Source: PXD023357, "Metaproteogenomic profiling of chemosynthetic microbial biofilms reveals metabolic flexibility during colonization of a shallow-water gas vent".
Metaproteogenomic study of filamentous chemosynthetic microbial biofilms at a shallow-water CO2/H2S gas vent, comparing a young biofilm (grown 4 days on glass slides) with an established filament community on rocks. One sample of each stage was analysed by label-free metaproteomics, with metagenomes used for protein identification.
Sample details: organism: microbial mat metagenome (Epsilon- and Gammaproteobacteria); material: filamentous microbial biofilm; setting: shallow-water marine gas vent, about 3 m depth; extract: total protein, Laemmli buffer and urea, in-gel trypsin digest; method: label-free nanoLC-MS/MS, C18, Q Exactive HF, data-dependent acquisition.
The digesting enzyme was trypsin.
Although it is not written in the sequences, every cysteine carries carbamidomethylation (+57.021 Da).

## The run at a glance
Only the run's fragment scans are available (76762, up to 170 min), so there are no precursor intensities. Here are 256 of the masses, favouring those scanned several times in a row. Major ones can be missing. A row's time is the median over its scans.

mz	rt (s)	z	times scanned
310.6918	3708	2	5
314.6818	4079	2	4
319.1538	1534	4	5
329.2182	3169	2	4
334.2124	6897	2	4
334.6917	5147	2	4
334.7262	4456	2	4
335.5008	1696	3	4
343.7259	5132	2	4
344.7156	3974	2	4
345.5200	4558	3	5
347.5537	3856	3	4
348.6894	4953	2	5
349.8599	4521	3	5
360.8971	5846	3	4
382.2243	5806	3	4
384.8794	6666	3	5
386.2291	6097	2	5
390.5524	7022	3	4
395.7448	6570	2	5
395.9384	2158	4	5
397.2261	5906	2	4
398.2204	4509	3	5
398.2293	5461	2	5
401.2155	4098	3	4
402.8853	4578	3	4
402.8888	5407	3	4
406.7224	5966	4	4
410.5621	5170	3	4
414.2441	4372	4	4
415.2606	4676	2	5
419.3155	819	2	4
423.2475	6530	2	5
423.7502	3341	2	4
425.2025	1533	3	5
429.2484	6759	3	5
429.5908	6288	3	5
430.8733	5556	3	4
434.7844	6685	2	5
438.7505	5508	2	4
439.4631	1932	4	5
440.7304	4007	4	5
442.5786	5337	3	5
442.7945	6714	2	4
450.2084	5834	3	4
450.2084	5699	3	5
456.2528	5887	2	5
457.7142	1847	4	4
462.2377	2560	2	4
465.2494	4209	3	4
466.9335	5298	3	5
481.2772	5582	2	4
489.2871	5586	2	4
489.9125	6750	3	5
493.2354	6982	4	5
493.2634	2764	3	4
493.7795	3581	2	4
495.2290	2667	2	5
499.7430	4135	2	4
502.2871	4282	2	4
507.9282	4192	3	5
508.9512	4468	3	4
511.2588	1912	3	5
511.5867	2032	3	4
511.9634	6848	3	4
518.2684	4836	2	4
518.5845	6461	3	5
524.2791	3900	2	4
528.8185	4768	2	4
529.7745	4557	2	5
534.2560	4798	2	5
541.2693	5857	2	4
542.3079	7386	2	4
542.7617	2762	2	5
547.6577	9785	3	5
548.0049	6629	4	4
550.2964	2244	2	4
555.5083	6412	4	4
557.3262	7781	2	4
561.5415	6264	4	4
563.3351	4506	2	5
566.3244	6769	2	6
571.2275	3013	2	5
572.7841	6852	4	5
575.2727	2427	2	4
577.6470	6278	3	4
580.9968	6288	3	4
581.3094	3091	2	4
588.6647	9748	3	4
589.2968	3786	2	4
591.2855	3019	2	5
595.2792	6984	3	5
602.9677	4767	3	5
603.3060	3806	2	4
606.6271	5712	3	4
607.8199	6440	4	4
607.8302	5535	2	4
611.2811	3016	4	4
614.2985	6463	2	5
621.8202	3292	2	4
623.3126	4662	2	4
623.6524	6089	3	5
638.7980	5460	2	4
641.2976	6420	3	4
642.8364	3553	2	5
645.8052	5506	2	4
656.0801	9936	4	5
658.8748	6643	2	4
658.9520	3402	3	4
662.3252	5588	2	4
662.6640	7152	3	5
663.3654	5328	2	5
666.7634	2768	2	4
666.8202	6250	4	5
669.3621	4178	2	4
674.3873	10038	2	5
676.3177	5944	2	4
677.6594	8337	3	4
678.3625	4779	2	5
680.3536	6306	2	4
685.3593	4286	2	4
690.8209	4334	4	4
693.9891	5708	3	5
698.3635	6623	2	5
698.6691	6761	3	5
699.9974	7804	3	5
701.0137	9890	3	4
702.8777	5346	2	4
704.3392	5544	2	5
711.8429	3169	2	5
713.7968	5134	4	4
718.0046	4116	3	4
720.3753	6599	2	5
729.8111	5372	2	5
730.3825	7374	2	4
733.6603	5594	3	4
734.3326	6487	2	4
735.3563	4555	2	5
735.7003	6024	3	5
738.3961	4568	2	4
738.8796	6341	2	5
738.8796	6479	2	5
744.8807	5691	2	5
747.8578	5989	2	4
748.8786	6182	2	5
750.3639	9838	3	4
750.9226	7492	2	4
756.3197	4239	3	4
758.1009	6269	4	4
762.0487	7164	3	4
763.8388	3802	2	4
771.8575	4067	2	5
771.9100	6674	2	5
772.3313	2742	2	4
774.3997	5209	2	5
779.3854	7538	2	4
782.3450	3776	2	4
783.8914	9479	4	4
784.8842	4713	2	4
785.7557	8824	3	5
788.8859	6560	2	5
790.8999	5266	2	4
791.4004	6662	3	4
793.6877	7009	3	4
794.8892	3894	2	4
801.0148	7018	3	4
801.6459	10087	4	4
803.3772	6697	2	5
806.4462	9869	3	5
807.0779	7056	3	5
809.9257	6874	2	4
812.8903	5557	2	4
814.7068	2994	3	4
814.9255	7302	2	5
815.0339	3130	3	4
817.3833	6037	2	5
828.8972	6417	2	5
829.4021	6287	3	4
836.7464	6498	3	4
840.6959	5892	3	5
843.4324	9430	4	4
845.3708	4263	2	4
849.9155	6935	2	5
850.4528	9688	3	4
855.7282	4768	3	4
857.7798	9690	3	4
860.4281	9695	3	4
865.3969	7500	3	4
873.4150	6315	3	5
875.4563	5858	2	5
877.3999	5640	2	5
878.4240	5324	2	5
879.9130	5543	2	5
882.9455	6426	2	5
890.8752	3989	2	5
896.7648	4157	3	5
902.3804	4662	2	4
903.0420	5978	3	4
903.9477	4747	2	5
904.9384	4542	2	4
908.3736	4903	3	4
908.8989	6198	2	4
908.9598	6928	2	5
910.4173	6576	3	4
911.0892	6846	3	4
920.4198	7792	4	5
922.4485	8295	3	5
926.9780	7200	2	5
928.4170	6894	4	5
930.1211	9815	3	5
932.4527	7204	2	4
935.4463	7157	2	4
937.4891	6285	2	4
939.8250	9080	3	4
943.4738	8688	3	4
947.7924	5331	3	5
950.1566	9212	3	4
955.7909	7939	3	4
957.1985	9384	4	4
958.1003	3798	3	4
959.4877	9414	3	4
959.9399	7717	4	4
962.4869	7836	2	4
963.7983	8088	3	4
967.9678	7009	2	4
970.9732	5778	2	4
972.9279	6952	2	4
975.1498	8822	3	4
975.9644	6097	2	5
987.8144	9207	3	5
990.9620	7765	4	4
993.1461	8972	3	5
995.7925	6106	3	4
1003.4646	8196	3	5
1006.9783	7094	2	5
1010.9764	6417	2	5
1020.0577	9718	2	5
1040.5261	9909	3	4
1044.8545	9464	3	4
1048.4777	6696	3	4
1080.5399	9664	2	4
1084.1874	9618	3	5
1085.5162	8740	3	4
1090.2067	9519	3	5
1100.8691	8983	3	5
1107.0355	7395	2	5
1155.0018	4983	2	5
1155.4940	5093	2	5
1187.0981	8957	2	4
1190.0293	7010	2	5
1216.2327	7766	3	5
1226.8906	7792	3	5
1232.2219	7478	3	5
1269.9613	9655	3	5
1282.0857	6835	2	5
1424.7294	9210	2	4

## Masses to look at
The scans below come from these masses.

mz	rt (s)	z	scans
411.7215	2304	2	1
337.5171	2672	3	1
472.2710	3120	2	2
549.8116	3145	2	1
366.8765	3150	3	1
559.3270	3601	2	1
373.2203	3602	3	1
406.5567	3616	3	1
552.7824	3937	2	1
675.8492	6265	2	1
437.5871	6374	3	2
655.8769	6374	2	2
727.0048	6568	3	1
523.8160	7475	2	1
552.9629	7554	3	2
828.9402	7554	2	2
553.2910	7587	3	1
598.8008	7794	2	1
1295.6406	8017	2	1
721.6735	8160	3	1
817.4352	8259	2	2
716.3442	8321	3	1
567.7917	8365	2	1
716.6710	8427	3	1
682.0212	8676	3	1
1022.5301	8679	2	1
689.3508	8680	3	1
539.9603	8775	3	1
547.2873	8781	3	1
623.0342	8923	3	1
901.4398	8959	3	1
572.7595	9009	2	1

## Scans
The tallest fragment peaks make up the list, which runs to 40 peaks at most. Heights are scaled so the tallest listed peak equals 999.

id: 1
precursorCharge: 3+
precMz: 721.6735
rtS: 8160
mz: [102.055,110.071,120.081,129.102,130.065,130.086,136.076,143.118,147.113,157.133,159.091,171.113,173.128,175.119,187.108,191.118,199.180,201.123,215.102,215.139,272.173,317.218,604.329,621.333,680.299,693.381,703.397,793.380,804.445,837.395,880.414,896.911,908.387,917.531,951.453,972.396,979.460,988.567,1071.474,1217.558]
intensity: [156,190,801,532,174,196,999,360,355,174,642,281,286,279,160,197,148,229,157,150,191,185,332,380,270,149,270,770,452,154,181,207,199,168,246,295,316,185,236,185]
Best candidate: IHEENGIWLVDEMTM[Oxidation]TTK
Reliability: tentative, 45%
Lower-ranked matches: IHEENGIWLVDEM[Oxidation]TMTTK (tentative, 40%)
The doubt is over which residue is modified.
Fragment matches (top candidate): 793.380: b7, 159.091: immonium W, 129.102: y1-H2O, 147.113: y1, 979.460: b8, 972.396: y8, 680.299: b6, 1071.474: y9, 130.086: y1-NH3, 110.071: immonium H, 102.055: immonium E

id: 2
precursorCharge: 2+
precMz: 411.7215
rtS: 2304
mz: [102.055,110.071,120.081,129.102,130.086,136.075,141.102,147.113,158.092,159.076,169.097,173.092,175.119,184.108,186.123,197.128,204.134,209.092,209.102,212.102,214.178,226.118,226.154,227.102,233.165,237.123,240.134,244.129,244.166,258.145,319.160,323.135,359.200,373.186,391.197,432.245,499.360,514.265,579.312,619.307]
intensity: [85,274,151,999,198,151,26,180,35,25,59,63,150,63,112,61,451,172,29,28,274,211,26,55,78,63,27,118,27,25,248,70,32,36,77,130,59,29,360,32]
Best candidate: DKFIDGK
Reliability: good, 85%
Fragment matches: 129.102: y1-H2O, 204.134: y2, 579.312: y5, 319.160: y3, 226.118: b2-H2O, 130.086: y1-NH3, 147.113: y1, 120.081: immonium F, 432.245: y4, 244.129: b2, 186.123: y2-H2O, 391.197: b3, 227.102: b2-NH3, 373.186: b3-H2O, 619.307: b5

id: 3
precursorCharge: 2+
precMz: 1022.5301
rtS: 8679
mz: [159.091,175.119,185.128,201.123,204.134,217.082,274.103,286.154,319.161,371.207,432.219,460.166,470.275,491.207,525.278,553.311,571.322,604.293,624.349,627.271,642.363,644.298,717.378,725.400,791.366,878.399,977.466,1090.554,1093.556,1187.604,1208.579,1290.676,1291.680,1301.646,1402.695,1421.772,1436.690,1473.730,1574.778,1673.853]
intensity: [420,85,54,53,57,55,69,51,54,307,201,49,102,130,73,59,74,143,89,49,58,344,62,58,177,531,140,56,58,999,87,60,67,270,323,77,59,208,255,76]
Best candidate: ALWVTATNPLVSFPDQER
Reliability: firm, 99%
Fragment matches: 1187.604: y10, 878.399: y7, 159.091: immonium W, 644.298: y5, 1402.695: y12, 371.207: b3, 1301.646: y11, 1574.778: y14, 1473.730: y13, 432.219: y3, 791.366: y6, 977.466: y8, 470.275: b4, 624.349: b6-H2O, 175.119: y1, 1673.853: y15, 571.322: b5, 553.311: b5-H2O, 642.363: b6, 725.400: b7-H2O, 1090.554: y9, 185.128: b2, 201.123: int. VT, 286.154: int. WV, 627.271: y5-NH3

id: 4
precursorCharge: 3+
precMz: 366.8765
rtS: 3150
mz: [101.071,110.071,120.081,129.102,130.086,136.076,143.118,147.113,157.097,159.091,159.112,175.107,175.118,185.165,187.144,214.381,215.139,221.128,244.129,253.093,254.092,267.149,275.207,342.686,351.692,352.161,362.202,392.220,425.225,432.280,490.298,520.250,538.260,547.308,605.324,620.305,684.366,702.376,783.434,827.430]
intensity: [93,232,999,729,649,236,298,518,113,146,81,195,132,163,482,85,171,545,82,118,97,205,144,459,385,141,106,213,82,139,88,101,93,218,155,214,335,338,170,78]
Best candidate: TTIVHDVSVK
Reliability: firm, 99%
Fragment matches: 129.102: y1-H2O, 130.086: y1-NH3, 147.113: y1, 342.686: y6++, 684.366: y6, 110.071: immonium H, 547.308: y5, 392.220: y7++, 175.107: a2, 783.434: y7, 352.161: int. VHD, 432.280: y4

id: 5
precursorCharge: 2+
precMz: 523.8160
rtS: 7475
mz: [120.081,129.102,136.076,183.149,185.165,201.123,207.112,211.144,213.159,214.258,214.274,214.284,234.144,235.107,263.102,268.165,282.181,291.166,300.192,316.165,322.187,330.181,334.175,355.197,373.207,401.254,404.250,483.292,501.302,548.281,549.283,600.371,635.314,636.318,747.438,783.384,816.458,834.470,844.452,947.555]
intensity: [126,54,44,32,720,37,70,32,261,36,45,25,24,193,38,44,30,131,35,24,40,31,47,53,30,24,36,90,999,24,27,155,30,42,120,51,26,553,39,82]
Best candidate: VLSFVPLGSK
Reliability: firm, 99%
Fragment matches: 501.302: y5, 185.165: a2, 834.470: y8, 213.159: b2, 235.107: int. SF, 600.371: y6, 291.166: y3, 120.081: immonium F, 747.438: y7, 483.292: y5-H2O, 947.555: y9, 207.112: int. SF-CO, 129.102: y1-H2O, 355.197: int. PLGS, 334.175: int. SFV, 268.165: int. PLG, 201.123: int. LS, 404.250: y4, 300.192: b3, 183.149: int. PL-CO, 211.144: int. PL, 282.181: b3-H2O, 816.458: y8-H2O, 234.144: y2, 316.165: int. SFV-H2O

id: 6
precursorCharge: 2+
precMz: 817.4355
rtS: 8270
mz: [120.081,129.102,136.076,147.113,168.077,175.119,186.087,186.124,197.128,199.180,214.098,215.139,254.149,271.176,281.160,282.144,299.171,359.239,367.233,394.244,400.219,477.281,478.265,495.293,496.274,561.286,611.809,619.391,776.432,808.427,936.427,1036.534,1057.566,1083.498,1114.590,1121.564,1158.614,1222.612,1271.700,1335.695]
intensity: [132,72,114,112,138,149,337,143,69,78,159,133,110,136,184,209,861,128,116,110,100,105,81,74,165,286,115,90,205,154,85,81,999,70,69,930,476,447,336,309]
Best candidate: QGIITPEM[Oxidation]EFIAIR
Reliability: tentative, 50%
Lower-ranked matches: QGIITPEM[Oxidation]EFIALR (tentative, 50%)
These differ only by I and L, which have the same mass.
Fragment matches (top candidate): 1057.566: y9-CH4SO, 1121.564: y9, 299.171: b3, 1158.614: y10-CH4SO, 1222.612: y10, 186.087: b2, 1271.700: y11-CH4SO, 1335.695: y11, 561.286: y9++, 282.144: b3-NH3, 281.160: b3-H2O, 496.274: b5-NH3, 808.427: prec-H2O++, 175.119: y1, 168.077: b2-H2O, 271.176: a3, 215.139: int. IT, 120.081: immonium F, 359.239: y3, 611.809: y10++, 394.244: b4-H2O, 619.391: y5, 495.293: b5-H2O, 197.128: int. IT-H2O

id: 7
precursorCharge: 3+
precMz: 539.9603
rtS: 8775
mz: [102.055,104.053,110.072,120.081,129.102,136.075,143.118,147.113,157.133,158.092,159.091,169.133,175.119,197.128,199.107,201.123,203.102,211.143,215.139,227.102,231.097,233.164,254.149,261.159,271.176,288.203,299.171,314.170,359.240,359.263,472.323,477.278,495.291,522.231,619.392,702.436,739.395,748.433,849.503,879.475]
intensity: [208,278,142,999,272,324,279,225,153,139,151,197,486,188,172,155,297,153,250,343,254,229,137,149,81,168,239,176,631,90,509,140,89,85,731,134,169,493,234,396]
Best candidate: QGIITPEMEFIAIR
Reliability: tentative, 50%
Lower-ranked matches: QGIITPEMEFIALR (tentative, 50%)
These differ only by I and L, which have the same mass.
Fragment matches (top candidate): 120.081: immonium F, 619.392: y5, 359.240: y3, 472.323: y4, 748.433: y6, 175.119: y1, 879.475: y7, 227.102: int. PE, 104.053: immonium M, 215.139: int. IT, 299.171: b3, 233.164: int. FI-CO, 102.055: immonium E, 197.128: int. IT-H2O, 199.107: int. TP, 739.395: b7, 288.203: y2, 261.159: int. FI, 158.092: a2, 495.291: b5-H2O, 271.176: a3

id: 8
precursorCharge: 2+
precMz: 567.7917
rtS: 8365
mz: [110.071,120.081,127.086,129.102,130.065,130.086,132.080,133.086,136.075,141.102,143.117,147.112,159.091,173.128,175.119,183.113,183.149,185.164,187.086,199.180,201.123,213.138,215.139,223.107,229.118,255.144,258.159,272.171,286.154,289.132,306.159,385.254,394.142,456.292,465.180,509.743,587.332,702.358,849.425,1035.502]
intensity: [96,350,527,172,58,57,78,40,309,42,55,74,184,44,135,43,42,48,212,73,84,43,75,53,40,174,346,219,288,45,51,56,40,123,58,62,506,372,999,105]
Best candidate: VWFDMAIPR
Reliability: firm, 99%
Fragment matches: 849.425: y7, 587.332: y5, 702.358: y6, 120.081: immonium F, 258.159: a2, 286.154: b2, 272.171: y2, 159.091: immonium W, 255.144: y2-NH3, 175.119: y1, 456.292: y4, 1035.502: y8, 509.743: y8-NH3++, 465.180: int. FDMA, 385.254: y3, 394.142: int. FDM

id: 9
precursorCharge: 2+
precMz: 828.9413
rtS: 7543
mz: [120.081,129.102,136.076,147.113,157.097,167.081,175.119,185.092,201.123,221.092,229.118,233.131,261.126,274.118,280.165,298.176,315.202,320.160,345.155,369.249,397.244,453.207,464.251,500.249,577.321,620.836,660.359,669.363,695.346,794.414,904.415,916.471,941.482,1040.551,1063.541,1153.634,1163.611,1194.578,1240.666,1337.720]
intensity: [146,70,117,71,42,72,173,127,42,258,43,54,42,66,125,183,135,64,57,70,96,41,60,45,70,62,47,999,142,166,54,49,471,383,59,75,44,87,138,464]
Best candidate: YGVPSIVFVNKYDR
Reliability: firm, 99%
Fragment matches: 669.363: y11++, 941.482: y7, 1337.720: y11, 1040.551: y8, 221.092: b2, 298.176: int. PSI, 175.119: y1, 794.414: y6, 120.081: immonium F, 695.346: y5, 1240.666: y10, 185.092: int. PS, 280.165: int. PSI-H2O, 136.076: immonium Y, 397.244: int. VPSI, 1153.634: y9, 167.081: int. PS-H2O, 577.321: y9++, 129.102: int. GV-CO, 320.160: b3, 620.836: y10++, 660.359: y11-H2O++, 201.123: int. SI, 157.097: int. GV, 453.207: y3

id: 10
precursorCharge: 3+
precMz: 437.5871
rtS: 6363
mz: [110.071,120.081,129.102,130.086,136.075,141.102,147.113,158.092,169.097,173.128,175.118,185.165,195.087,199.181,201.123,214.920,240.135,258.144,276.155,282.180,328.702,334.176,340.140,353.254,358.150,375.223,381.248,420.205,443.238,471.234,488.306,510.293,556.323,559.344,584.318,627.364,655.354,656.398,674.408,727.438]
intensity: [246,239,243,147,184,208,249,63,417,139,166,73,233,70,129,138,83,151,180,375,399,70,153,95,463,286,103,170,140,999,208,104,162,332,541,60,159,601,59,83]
Best candidate: HGYLLAPAIVEK
Reliability: firm, 99%
Fragment matches: 471.234: b4, 656.398: y6, 584.318: b5, 358.150: b3, 169.097: int. AP, 328.702: y6++, 282.180: int. LAP, 559.344: y5, 375.223: y3, 147.113: y1, 110.071: immonium H, 129.102: y1-H2O, 195.087: b2, 488.306: y4, 141.102: int. AP-CO, 136.075: immonium Y, 276.155: y2, 556.323: a5, 655.354: b6, 340.140: b3-H2O, 258.144: y2-H2O, 130.086: y1-NH3, 443.238: a4, 510.293: int. PAIVE, 381.248: int. PAIV, 727.438: y7, 240.135: int. APA, 334.176: int. GYL, 627.364: a6

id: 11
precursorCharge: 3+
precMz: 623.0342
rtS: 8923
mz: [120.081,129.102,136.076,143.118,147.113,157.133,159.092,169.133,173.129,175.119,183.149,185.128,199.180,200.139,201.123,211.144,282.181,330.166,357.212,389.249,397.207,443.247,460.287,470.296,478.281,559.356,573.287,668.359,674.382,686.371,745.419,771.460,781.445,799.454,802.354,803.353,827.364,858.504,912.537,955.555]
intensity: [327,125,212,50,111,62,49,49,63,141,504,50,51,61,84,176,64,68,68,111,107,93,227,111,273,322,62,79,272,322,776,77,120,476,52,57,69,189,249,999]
Best candidate: DKLISEIIPLADVAITR
Reliability: firm, 99%
Fragment matches: 955.555: y9, 745.419: y7, 183.149: int. IP-CO, 799.454: b7, 686.371: b6, 559.356: y5, 478.281: y9++, 674.382: y6, 912.537: b8, 460.287: y4, 858.504: y8, 211.144: int. IP, 175.119: y1, 781.445: b7-H2O, 389.249: y3, 470.296: b4, 397.207: int. PLAD, 443.247: int. LISE, 201.123: int. IS, 668.359: b6-H2O, 771.460: a7, 330.166: int. ISE, 357.212: b3, 282.181: int. PLA, 173.129: int. IS-CO, 157.133: int. LA-CO, 185.128: int. LA

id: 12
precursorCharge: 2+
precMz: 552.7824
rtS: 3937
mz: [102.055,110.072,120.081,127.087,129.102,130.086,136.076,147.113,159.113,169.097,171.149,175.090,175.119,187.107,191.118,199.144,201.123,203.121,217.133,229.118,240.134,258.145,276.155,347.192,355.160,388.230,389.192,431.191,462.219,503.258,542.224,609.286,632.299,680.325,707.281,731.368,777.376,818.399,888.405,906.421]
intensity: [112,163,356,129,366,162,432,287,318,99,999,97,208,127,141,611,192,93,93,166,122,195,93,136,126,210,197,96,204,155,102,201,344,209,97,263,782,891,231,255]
Best candidate: VVEPAFDAEK
Reliability: firm, 99%
Fragment matches: 171.149: a2, 777.376: y7, 199.144: b2, 129.102: y1-H2O, 120.081: immonium F, 147.113: y1, 906.421: y8, 888.405: y8-H2O, 680.325: y6, 462.219: y4, 609.286: y5, 389.192: y7++, 258.145: y2-H2O, 201.123: int. VE-CO, 229.118: int. VE, 130.086: y1-NH3, 347.192: y3, 102.055: immonium E, 169.097: int. PA, 431.191: int. PAFD, 276.155: y2

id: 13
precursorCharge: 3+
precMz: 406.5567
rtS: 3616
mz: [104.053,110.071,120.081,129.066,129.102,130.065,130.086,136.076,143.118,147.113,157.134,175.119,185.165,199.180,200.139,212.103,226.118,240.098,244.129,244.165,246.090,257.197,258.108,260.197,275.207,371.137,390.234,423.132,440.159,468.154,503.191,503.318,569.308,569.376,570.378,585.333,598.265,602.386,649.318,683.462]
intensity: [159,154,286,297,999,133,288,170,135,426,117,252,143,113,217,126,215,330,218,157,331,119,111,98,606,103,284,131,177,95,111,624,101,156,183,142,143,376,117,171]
Best candidate: EQMNIVIDKK
Reliability: firm, 99%
Fragment matches: 129.102: y1-H2O, 503.318: y4, 275.207: y2, 147.113: y1, 602.386: y5, 240.098: b2-H2O, 130.086: y1-NH3, 390.234: y3, 104.053: immonium M, 598.265: b5-H2O, 257.197: y2-H2O, 258.108: b2, 503.191: b4, 371.137: b3-H2O

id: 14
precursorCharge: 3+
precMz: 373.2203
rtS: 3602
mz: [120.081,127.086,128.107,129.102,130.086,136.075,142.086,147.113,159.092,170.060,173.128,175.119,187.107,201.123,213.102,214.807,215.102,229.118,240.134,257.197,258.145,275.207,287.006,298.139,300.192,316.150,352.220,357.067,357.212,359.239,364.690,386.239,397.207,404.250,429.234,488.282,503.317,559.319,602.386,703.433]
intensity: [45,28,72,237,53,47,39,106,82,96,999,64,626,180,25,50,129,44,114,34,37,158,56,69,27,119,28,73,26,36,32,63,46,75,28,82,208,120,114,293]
Best candidate: SIDVTVVEKK
Reliability: firm, 99%
Fragment matches: 173.128: a2, 187.107: int. DV-CO, 703.433: y6, 129.102: y1-H2O, 503.317: y4, 201.123: b2, 275.207: y2, 215.102: int. DV, 316.150: b3, 602.386: y5, 240.134: int. EK-H2O, 147.113: y1, 404.250: y3, 298.139: b3-H2O, 386.239: y3-H2O, 130.086: y1-NH3, 397.207: b4-H2O, 229.118: int. ID, 258.145: int. EK, 257.197: y2-H2O, 352.220: y6++, 429.234: int. IDVT, 300.192: int. VTV, 357.212: int. VEK

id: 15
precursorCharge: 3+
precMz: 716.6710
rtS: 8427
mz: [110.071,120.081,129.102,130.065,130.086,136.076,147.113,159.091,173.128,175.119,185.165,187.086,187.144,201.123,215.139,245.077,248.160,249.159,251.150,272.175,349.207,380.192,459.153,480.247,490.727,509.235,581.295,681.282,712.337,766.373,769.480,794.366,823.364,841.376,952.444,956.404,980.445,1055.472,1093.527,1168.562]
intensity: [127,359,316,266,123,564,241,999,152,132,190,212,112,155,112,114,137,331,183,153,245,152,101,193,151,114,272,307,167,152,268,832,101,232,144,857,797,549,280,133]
Best candidate: IHEEN[Deamidated]GIWLVDEMTMTTK
Reliability: good, 95%
Fragment matches: 159.091: immonium W, 956.404: y8, 794.366: b7, 980.445: b8, 1055.472: y9, 129.102: y1-H2O, 681.282: b6, 1093.527: b9, 581.295: y5, 349.207: y3, 147.113: y1, 841.376: y7, 480.247: y4, 251.150: b2, 712.337: y6, 380.192: b3, 766.373: a7, 490.727: b8++, 952.444: a8, 248.160: y2, 1168.562: y10, 110.071: immonium H, 130.086: y1-NH3, 509.235: b4, 245.077: int. EN[Deamidated], 823.364: y7-H2O

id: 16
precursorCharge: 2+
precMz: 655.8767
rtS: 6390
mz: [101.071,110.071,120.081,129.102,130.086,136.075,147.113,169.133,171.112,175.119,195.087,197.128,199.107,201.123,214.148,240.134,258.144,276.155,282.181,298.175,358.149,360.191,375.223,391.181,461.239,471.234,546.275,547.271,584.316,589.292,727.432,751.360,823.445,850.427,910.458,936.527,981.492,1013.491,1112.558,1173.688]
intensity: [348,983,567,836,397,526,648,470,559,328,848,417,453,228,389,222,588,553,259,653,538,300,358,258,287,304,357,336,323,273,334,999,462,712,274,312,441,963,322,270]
The same neutral mass as scan 10, at another charge and at about the same time. Recurring here: that scan's b2, b3, b4, b5, y1, y2, y3 and y7.
Best candidate: HGYLLAPAIVEK
Reliability: firm, 99%
Fragment matches: 110.071: immonium H, 195.087: b2, 129.102: y1-H2O, 147.113: y1, 258.144: y2-H2O, 276.155: y2, 358.149: b3, 136.075: immonium Y, 823.445: b8, 130.086: y1-NH3, 375.223: y3, 727.432: y7, 584.316: b5, 936.527: b9, 471.234: b4, 1173.688: y11, 282.181: int. LAP, 240.134: int. APA
Apparently also in the isolation window: TPVYVGFGVDEK (2+), giving 199.107: b2, 298.175: b3, 391.181: y3, 461.239: b4, 547.271: y5, 751.360: y7, 850.427: y8, 1013.491: y9, 1112.558: y10

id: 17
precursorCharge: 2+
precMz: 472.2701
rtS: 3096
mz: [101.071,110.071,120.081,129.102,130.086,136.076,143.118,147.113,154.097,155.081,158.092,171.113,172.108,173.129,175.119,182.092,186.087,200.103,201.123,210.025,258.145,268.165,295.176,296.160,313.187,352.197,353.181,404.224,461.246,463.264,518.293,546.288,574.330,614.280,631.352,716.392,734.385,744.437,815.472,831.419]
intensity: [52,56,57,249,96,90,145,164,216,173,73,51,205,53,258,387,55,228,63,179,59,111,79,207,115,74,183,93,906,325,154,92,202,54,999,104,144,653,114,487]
Best candidate: unidentified

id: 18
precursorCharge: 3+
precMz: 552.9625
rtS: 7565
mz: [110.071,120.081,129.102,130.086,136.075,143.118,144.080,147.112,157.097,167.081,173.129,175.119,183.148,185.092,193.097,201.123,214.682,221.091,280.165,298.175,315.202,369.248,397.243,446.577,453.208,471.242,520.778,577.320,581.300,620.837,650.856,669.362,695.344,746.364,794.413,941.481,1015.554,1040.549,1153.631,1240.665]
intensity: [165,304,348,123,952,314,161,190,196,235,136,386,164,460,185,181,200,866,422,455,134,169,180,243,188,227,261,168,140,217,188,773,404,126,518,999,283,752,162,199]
Same neutral mass as scan 9, in a different charge state and at about the same time. Shared peaks include scan 9's y6, y7, y8, y9, y9++, y10, y10++ and y11++.
Best candidate: YGVPSIVFVNKYDR
Reliability: firm, 99%
Fragment matches: 941.481: y7, 136.075: immonium Y, 221.091: b2, 669.362: y11++, 1040.549: y8, 794.413: y6, 185.092: int. PS, 298.175: int. PSI, 280.165: int. PSI-H2O, 695.344: y5, 175.119: y1, 129.102: int. GV-CO, 120.081: immonium F, 520.778: y8++, 446.577: y11+++, 167.081: int. PS-H2O, 471.242: y7++, 620.837: y10++, 1240.665: y10, 157.097: int. GV, 453.208: y3, 193.097: a2, 201.123: int. SI, 397.243: int. VPSI, 577.320: y9++, 1153.631: y9, 581.300: y4, 173.129: int. SI-CO

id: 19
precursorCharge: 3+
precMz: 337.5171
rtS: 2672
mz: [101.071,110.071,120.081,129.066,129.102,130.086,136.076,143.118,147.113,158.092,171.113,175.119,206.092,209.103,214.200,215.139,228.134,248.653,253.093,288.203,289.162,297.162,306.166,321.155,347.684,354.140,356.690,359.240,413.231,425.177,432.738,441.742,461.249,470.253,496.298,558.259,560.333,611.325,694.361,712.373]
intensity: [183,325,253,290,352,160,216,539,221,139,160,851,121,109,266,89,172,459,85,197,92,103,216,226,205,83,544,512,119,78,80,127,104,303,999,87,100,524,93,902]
Best candidate: AGGLTDHAIR
Reliability: firm, 99%
Fragment matches: 496.298: y4, 712.373: y6, 175.119: y1, 356.690: y6++, 143.118: int. GL-CO, 611.325: y5, 359.240: y3, 248.653: y4++, 110.071: immonium H, 470.253: y9++, 129.066: b2, 306.166: y5++, 347.684: y6-H2O++, 288.203: y2, 101.071: a2, 228.134: int. GGL, 171.113: int. GL, 158.092: a3, 441.742: y8++, 413.231: y7++, 209.103: int. HA, 461.249: y9-H2O++, 297.162: y5-H2O++, 694.361: y6-H2O, 215.139: int. LT, 253.093: int. DH, 354.140: int. TDH, 432.738: y8-H2O++, 425.177: int. TDHA

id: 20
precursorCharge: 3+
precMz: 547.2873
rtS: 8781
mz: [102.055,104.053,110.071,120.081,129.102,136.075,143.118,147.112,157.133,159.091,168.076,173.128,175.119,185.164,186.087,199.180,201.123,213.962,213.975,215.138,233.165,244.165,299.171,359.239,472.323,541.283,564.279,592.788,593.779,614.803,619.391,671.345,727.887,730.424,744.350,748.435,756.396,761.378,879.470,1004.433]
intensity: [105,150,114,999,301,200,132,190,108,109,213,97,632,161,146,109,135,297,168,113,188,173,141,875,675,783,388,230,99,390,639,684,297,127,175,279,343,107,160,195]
Best candidate: QGIITPEMEFIAIR and a sodium ion in place of a proton (+21.982 Da), position not fixed by the fragments
Reliability: tentative, 45%
Lower-ranked matches: QGIITPEMEFIALR and a sodium ion in place of a proton (+21.982 Da), position not fixed by the fragments (tentative, 45%)
These differ only by I and L, which have the same mass.
Fragment matches (top candidate): 120.081: immonium F, 359.239: y3, 541.283: prec-H2O+++, 671.345: y11++, 472.323: y4, 619.391: y5, 175.119: y1, 614.803: y10++, 564.279: y9++, 756.396: y13++, 727.887: y12++, 748.435: y6, 168.076: b2-H2O, 1004.433: b9-NH3, 744.350: b7-NH3, 879.470: y7, 104.053: immonium M, 186.087: b2, 299.171: b3, 730.424: y6-H2O, 215.138: int. IT, 761.378: b7, 102.055: immonium E

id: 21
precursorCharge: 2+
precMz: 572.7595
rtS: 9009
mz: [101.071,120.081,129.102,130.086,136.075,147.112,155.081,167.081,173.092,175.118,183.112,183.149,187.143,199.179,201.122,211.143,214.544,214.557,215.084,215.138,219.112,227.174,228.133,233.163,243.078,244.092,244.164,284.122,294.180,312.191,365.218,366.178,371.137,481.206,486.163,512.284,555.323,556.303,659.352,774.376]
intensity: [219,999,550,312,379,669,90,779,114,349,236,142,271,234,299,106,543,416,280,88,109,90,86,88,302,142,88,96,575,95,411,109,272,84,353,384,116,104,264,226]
Best candidate: [Gln->pyro-Glu]-QMQDFFAFK
Reliability: firm, 99%
Fragment matches: 120.081: immonium F, 147.112: y1, 294.180: y2, 129.102: y1-H2O, 365.218: y3, 512.284: y4, 486.163: b4, 130.086: y1-NH3, 243.078: b2, 215.084: a2, 371.137: b3, 659.352: y5, 774.376: y6, 101.071: immonium Q, 244.092: int. QD, 366.178: int. FFA, 219.112: int. FA, 481.206: int. DFFA

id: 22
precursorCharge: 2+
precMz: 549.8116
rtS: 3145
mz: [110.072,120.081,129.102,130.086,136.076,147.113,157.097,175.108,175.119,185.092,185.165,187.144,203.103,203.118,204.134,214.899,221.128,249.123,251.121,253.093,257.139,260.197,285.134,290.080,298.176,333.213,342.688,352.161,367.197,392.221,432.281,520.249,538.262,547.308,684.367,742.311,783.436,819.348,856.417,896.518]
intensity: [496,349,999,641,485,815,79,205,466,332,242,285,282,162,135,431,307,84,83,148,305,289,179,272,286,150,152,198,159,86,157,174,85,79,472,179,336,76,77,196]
Same neutral mass as scan 4, at another charge and at about the same time. Shared peaks include that scan's y1, y4, y5, y6, y6++, y7 and y7++.
Best candidate: TTIVHDVSVK
Reliability: firm, 99%
Fragment matches: 129.102: y1-H2O, 147.113: y1, 130.086: y1-NH3, 110.072: immonium H, 684.367: y6, 783.436: y7, 185.092: b2-H2O, 298.176: b3-H2O, 203.103: b2, 175.108: a2, 352.161: int. VHD, 896.518: y8, 432.281: y4, 342.688: y6++, 333.213: y3, 253.093: int. HD, 392.221: y7++, 547.308: y5

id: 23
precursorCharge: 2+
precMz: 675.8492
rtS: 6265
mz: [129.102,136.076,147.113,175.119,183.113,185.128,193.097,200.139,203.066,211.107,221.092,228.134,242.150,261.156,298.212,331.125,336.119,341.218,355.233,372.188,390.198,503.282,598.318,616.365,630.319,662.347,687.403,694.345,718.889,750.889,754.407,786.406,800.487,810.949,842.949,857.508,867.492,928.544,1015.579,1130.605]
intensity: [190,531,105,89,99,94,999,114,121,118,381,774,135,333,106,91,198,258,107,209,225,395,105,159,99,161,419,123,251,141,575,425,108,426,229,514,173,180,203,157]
Best candidate: GYDSAGIAIIENK
Reliability: firm, 99%
Fragment matches: 193.097: a2, 136.076: immonium Y, 857.508: y8, 687.403: y6, 503.282: y4, 221.092: b2, 261.156: y2, 390.198: y3, 372.188: y3-H2O, 1015.579: y10, 336.119: b3, 129.102: y1-H2O, 928.544: y9, 616.365: y5, 1130.605: y11, 242.150: int. AGI, 203.066: int. DS, 800.487: y7, 355.233: int. GIAI, 298.212: int. IAI, 147.113: y1, 185.128: int. IA, 331.125: int. DSAG

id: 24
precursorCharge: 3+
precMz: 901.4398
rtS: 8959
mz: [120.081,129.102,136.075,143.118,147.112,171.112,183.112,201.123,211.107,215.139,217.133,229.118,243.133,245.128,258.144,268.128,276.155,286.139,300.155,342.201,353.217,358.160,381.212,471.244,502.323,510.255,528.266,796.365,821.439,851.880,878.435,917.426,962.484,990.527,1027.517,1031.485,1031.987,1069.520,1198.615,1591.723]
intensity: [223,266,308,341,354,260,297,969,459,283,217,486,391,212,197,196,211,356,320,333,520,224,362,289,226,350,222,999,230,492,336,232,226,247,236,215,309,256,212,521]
Best candidate: no reliable match

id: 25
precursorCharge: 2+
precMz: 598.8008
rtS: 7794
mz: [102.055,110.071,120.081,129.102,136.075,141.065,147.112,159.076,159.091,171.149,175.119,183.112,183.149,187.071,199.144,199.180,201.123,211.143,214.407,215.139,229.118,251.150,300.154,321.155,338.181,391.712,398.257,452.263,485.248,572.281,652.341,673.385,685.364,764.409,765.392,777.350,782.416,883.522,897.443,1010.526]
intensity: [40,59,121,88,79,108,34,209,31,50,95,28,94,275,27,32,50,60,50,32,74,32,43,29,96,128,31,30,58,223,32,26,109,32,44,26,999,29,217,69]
Best candidate: GEIDPLSFYR
Reliability: firm, 99%
Fragment matches: 782.416: y6, 187.071: b2, 572.281: y4, 897.443: y7, 159.076: a2, 391.712: y6++, 120.081: immonium F, 685.364: y5, 338.181: y2, 175.119: y1, 183.149: int. PL-CO, 136.075: immonium Y, 229.118: int. ID, 1010.526: y8, 211.143: int. PL, 485.248: y3, 201.123: int. LS, 765.392: y6-NH3, 300.154: b3, 102.055: immonium E, 764.409: y6-H2O, 321.155: y2-NH3, 183.112: int. LS-H2O

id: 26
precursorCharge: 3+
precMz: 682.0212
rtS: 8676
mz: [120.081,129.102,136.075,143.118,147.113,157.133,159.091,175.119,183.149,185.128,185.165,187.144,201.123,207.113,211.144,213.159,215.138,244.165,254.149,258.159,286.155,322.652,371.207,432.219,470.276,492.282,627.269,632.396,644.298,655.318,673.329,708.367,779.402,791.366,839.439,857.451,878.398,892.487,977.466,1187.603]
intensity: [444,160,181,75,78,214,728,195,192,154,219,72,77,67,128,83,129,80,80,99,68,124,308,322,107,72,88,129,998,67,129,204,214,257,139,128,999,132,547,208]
Same neutral mass as scan 3, at another charge and at about the same time. The peaks in common include scan 3's b4, y1, y3, y5, y6, y7, y8 and y10.
Best candidate: ALWVTATNPLVSFPDQER
Reliability: firm, 99%
Fragment matches: 878.398: y7, 644.298: y5, 159.091: immonium W, 977.466: y8, 120.081: immonium F, 432.219: y3, 371.207: b3, 791.366: y6, 185.165: int. LV-CO, 157.133: a2, 1187.603: y10, 175.119: y1, 183.149: int. PL-CO, 185.128: b2, 839.439: b8-H2O, 857.451: b8, 211.144: int. PL, 322.652: y5++, 470.276: b4, 258.159: int. WV-CO, 627.269: y5-NH3, 213.159: int. LV, 201.123: int. VT, 286.155: int. WV

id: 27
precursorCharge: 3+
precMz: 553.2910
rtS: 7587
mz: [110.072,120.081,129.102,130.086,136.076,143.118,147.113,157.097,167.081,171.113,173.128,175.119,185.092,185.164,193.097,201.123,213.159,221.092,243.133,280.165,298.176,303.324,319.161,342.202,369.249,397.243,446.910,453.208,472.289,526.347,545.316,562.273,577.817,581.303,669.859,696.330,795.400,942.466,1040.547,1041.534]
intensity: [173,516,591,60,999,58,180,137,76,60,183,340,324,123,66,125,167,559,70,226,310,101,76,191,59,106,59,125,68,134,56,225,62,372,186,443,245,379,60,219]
Compared with scan 9, this peptide measures about 0.98 Da heavier. Shared peaks include that scan's b2, y1 and y3. Shifted by that mass, divided by the ion's charge: scan 9's y5 to 696.330, y6 to 795.400, y7 to 942.466, y8 to 1041.534, y9++ to 577.817.
Best candidate: YGVPSIVFVN[Deamidated]KYDR
Reliability: firm, 99%
Fragment matches: 136.076: immonium Y, 129.102: int. GV-CO, 221.092: b2, 120.081: immonium F, 696.330: y5, 942.466: y7, 581.303: y4, 175.119: y1, 185.092: int. PS, 298.176: int. PSI, 795.400: y6, 280.165: int. PSI-H2O, 1041.534: y8, 669.859: y11++, 173.128: int. SI-CO, 213.159: int. IV, 157.097: int. GV, 201.123: int. SI, 453.208: y3, 185.164: int. IV-CO, 397.243: int. VPSI, 167.081: int. PS-H2O, 193.097: a2, 577.817: y9++

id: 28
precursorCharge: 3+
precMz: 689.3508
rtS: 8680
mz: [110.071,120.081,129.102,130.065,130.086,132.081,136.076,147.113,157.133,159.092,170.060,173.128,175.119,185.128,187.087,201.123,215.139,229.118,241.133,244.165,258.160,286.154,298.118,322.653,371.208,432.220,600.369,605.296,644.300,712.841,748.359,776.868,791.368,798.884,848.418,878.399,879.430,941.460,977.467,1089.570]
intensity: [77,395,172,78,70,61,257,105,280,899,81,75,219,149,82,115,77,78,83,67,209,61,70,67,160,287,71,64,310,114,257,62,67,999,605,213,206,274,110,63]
Best candidate: not identified

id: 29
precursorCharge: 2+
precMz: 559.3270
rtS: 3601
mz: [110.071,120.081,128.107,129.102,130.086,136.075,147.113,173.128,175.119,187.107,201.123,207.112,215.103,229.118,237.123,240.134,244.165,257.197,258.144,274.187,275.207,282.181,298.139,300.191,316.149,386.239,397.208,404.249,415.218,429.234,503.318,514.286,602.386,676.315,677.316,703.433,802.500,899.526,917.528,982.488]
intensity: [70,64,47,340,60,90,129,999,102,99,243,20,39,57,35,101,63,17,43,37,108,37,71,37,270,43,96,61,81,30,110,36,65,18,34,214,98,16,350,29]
The same neutral mass as scan 14, in a different charge state and at about the same time. The peaks in common include scan 14's b2, b3, y1, y2, y3, y4, y5 and y6.
Best candidate: SIDVTVVEKK
Reliability: firm, 99%
Fragment matches: 173.128: a2, 917.528: y8, 129.102: y1-H2O, 316.149: b3, 201.123: b2, 703.433: y6, 147.113: y1, 503.318: y4, 275.207: y2, 240.134: int. EK-H2O, 187.107: int. DV-CO, 802.500: y7, 397.208: b4-H2O, 415.218: b4, 298.139: b3-H2O, 602.386: y5, 404.249: y3, 130.086: y1-NH3, 229.118: int. ID, 258.144: int. EK, 386.239: y3-H2O, 215.103: int. DV, 300.191: int. VTV, 282.181: int. VTV-H2O, 429.234: int. IDVT, 257.197: y2-H2O

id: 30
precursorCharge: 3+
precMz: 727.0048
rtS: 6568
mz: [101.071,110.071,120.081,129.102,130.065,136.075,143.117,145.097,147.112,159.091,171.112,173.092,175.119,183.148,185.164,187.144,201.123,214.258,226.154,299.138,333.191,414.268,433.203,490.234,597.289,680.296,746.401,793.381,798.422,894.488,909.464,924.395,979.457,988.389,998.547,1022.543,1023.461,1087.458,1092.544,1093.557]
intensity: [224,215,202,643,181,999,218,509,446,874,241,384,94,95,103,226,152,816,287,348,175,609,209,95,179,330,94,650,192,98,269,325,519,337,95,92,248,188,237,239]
Best candidate: IHEENGIWLVDEM[Oxidation]TM[Oxidation]TTK
Reliability: good, 90%
Fragment matches: 159.091: immonium W, 793.381: b7, 129.102: y1-H2O, 979.457: b8, 147.112: y1, 988.389: y8, 680.296: b6, 924.395: y8-CH4SO, 1023.461: y9-CH4SO, 1092.544: b9, 110.071: immonium H, 1087.458: y9, 597.289: y5, 490.234: b8++

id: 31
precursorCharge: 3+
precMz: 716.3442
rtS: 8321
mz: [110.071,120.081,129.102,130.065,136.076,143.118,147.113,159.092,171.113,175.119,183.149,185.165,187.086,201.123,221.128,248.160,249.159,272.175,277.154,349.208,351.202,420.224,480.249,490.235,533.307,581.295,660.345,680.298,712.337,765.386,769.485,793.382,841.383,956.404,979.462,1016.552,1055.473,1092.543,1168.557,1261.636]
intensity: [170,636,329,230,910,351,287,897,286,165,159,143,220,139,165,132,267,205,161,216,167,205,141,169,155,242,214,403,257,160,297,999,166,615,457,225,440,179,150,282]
Against scan 15, the neutral mass is about 0.98 Da lighter. Recurring here: scan 15's y3, y4, y5, y6, y7, y8, y9 and y10. Moved by the same mass, divided by the ion's charge: scan 15's b6 to 680.298, b7 to 793.382, b8 to 979.462, b8++ to 490.235, b9 to 1092.543.
Best candidate: IHEENGIWLVDEMTMTTK
Reliability: firm, 99%
Fragment matches: 793.382: b7, 159.092: immonium W, 956.404: y8, 979.462: b8, 1055.473: y9, 680.298: b6, 143.118: int. GI-CO, 129.102: y1-H2O, 147.113: y1, 171.113: int. GI, 712.337: y6, 581.295: y5, 349.208: y3, 1092.543: b9, 110.071: immonium H, 490.235: b8++, 841.383: y7, 765.386: a7, 1168.557: y10, 480.249: y4, 248.160: y2

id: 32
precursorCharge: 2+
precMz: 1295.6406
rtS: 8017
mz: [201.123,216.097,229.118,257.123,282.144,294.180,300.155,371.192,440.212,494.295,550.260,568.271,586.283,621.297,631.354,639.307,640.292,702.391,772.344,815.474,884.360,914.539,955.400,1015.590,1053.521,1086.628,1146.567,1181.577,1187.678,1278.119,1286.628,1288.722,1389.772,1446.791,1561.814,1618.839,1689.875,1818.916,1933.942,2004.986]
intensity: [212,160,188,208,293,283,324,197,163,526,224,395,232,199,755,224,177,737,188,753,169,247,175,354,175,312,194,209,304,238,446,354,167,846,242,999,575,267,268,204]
Best candidate: EVAANTADEAGDGTTTATVLAHSIFK
Reliability: firm, 99%
Fragment matches: 1618.839: y16, 1446.791: y14, 631.354: y5, 815.474: y7, 702.391: y6, 1689.875: y17, 494.295: y4, 1286.628: prec-H2O++, 568.271: b6-H2O, 1015.590: y9, 1288.722: y12, 300.155: b3, 1086.628: y10, 1187.678: y11, 282.144: b3-H2O, 294.180: y2, 1933.942: y19, 1818.916: y18, 914.539: y8, 1561.814: y15, 586.283: b6, 639.307: b7-H2O, 201.123: a2, 1181.577: y24++, 257.123: int. AAN, 2004.986: y20, 371.192: b4, 229.118: b2, 772.344: b8, 640.292: b7-NH3, 955.400: b10-NH3, 1053.521: y21++, 884.360: b9-NH3, 1389.772: y13, 216.097: int. NT

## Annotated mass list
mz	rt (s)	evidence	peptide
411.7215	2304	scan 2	DKFIDGK
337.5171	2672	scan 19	AGGLTDHAIR
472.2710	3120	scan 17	unknown
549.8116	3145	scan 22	TTIVHDVSVK
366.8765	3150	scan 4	TTIVHDVSVK
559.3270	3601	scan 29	SIDVTVVEKK
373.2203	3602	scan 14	SIDVTVVEKK
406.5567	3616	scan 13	EQMNIVIDKK
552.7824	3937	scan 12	VVEPAFDAEK
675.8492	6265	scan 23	GYDSAGIAIIENK
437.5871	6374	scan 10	HGYLLAPAIVEK
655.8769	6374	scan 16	HGYLLAPAIVEK
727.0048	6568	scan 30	IHEENGIWLVDEM[Oxidation]TM[Oxidation]TTK
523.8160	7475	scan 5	VLSFVPLGSK
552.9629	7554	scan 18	YGVPSIVFVNKYDR
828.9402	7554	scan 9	YGVPSIVFVNKYDR
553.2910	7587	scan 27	YGVPSIVFVN[Deamidated]KYDR
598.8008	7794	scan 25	GEIDPLSFYR
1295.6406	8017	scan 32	EVAANTADEAGDGTTTATVLAHSIFK
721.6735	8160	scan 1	IHEENGIWLVDEMTM[Oxidation]TTK (site uncertain)
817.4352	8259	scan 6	QGIITPEM[Oxidation]EFIAIR (I or L uncertain)
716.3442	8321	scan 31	IHEENGIWLVDEMTMTTK
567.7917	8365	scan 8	VWFDMAIPR
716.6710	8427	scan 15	IHEEN[Deamidated]GIWLVDEMTMTTK
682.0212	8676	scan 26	ALWVTATNPLVSFPDQER
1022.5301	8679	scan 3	ALWVTATNPLVSFPDQER
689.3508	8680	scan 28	unknown
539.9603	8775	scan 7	QGIITPEMEFIAIR (I or L uncertain)
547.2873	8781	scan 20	QGIITPEMEFIAIR, carrying a sodium ion in place of a proton (+21.982 Da) at an undetermined site (I or L uncertain)
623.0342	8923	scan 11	DKLISEIIPLADVAITR
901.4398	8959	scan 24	unknown
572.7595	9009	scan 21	[Gln->pyro-Glu]-QMQDFFAFK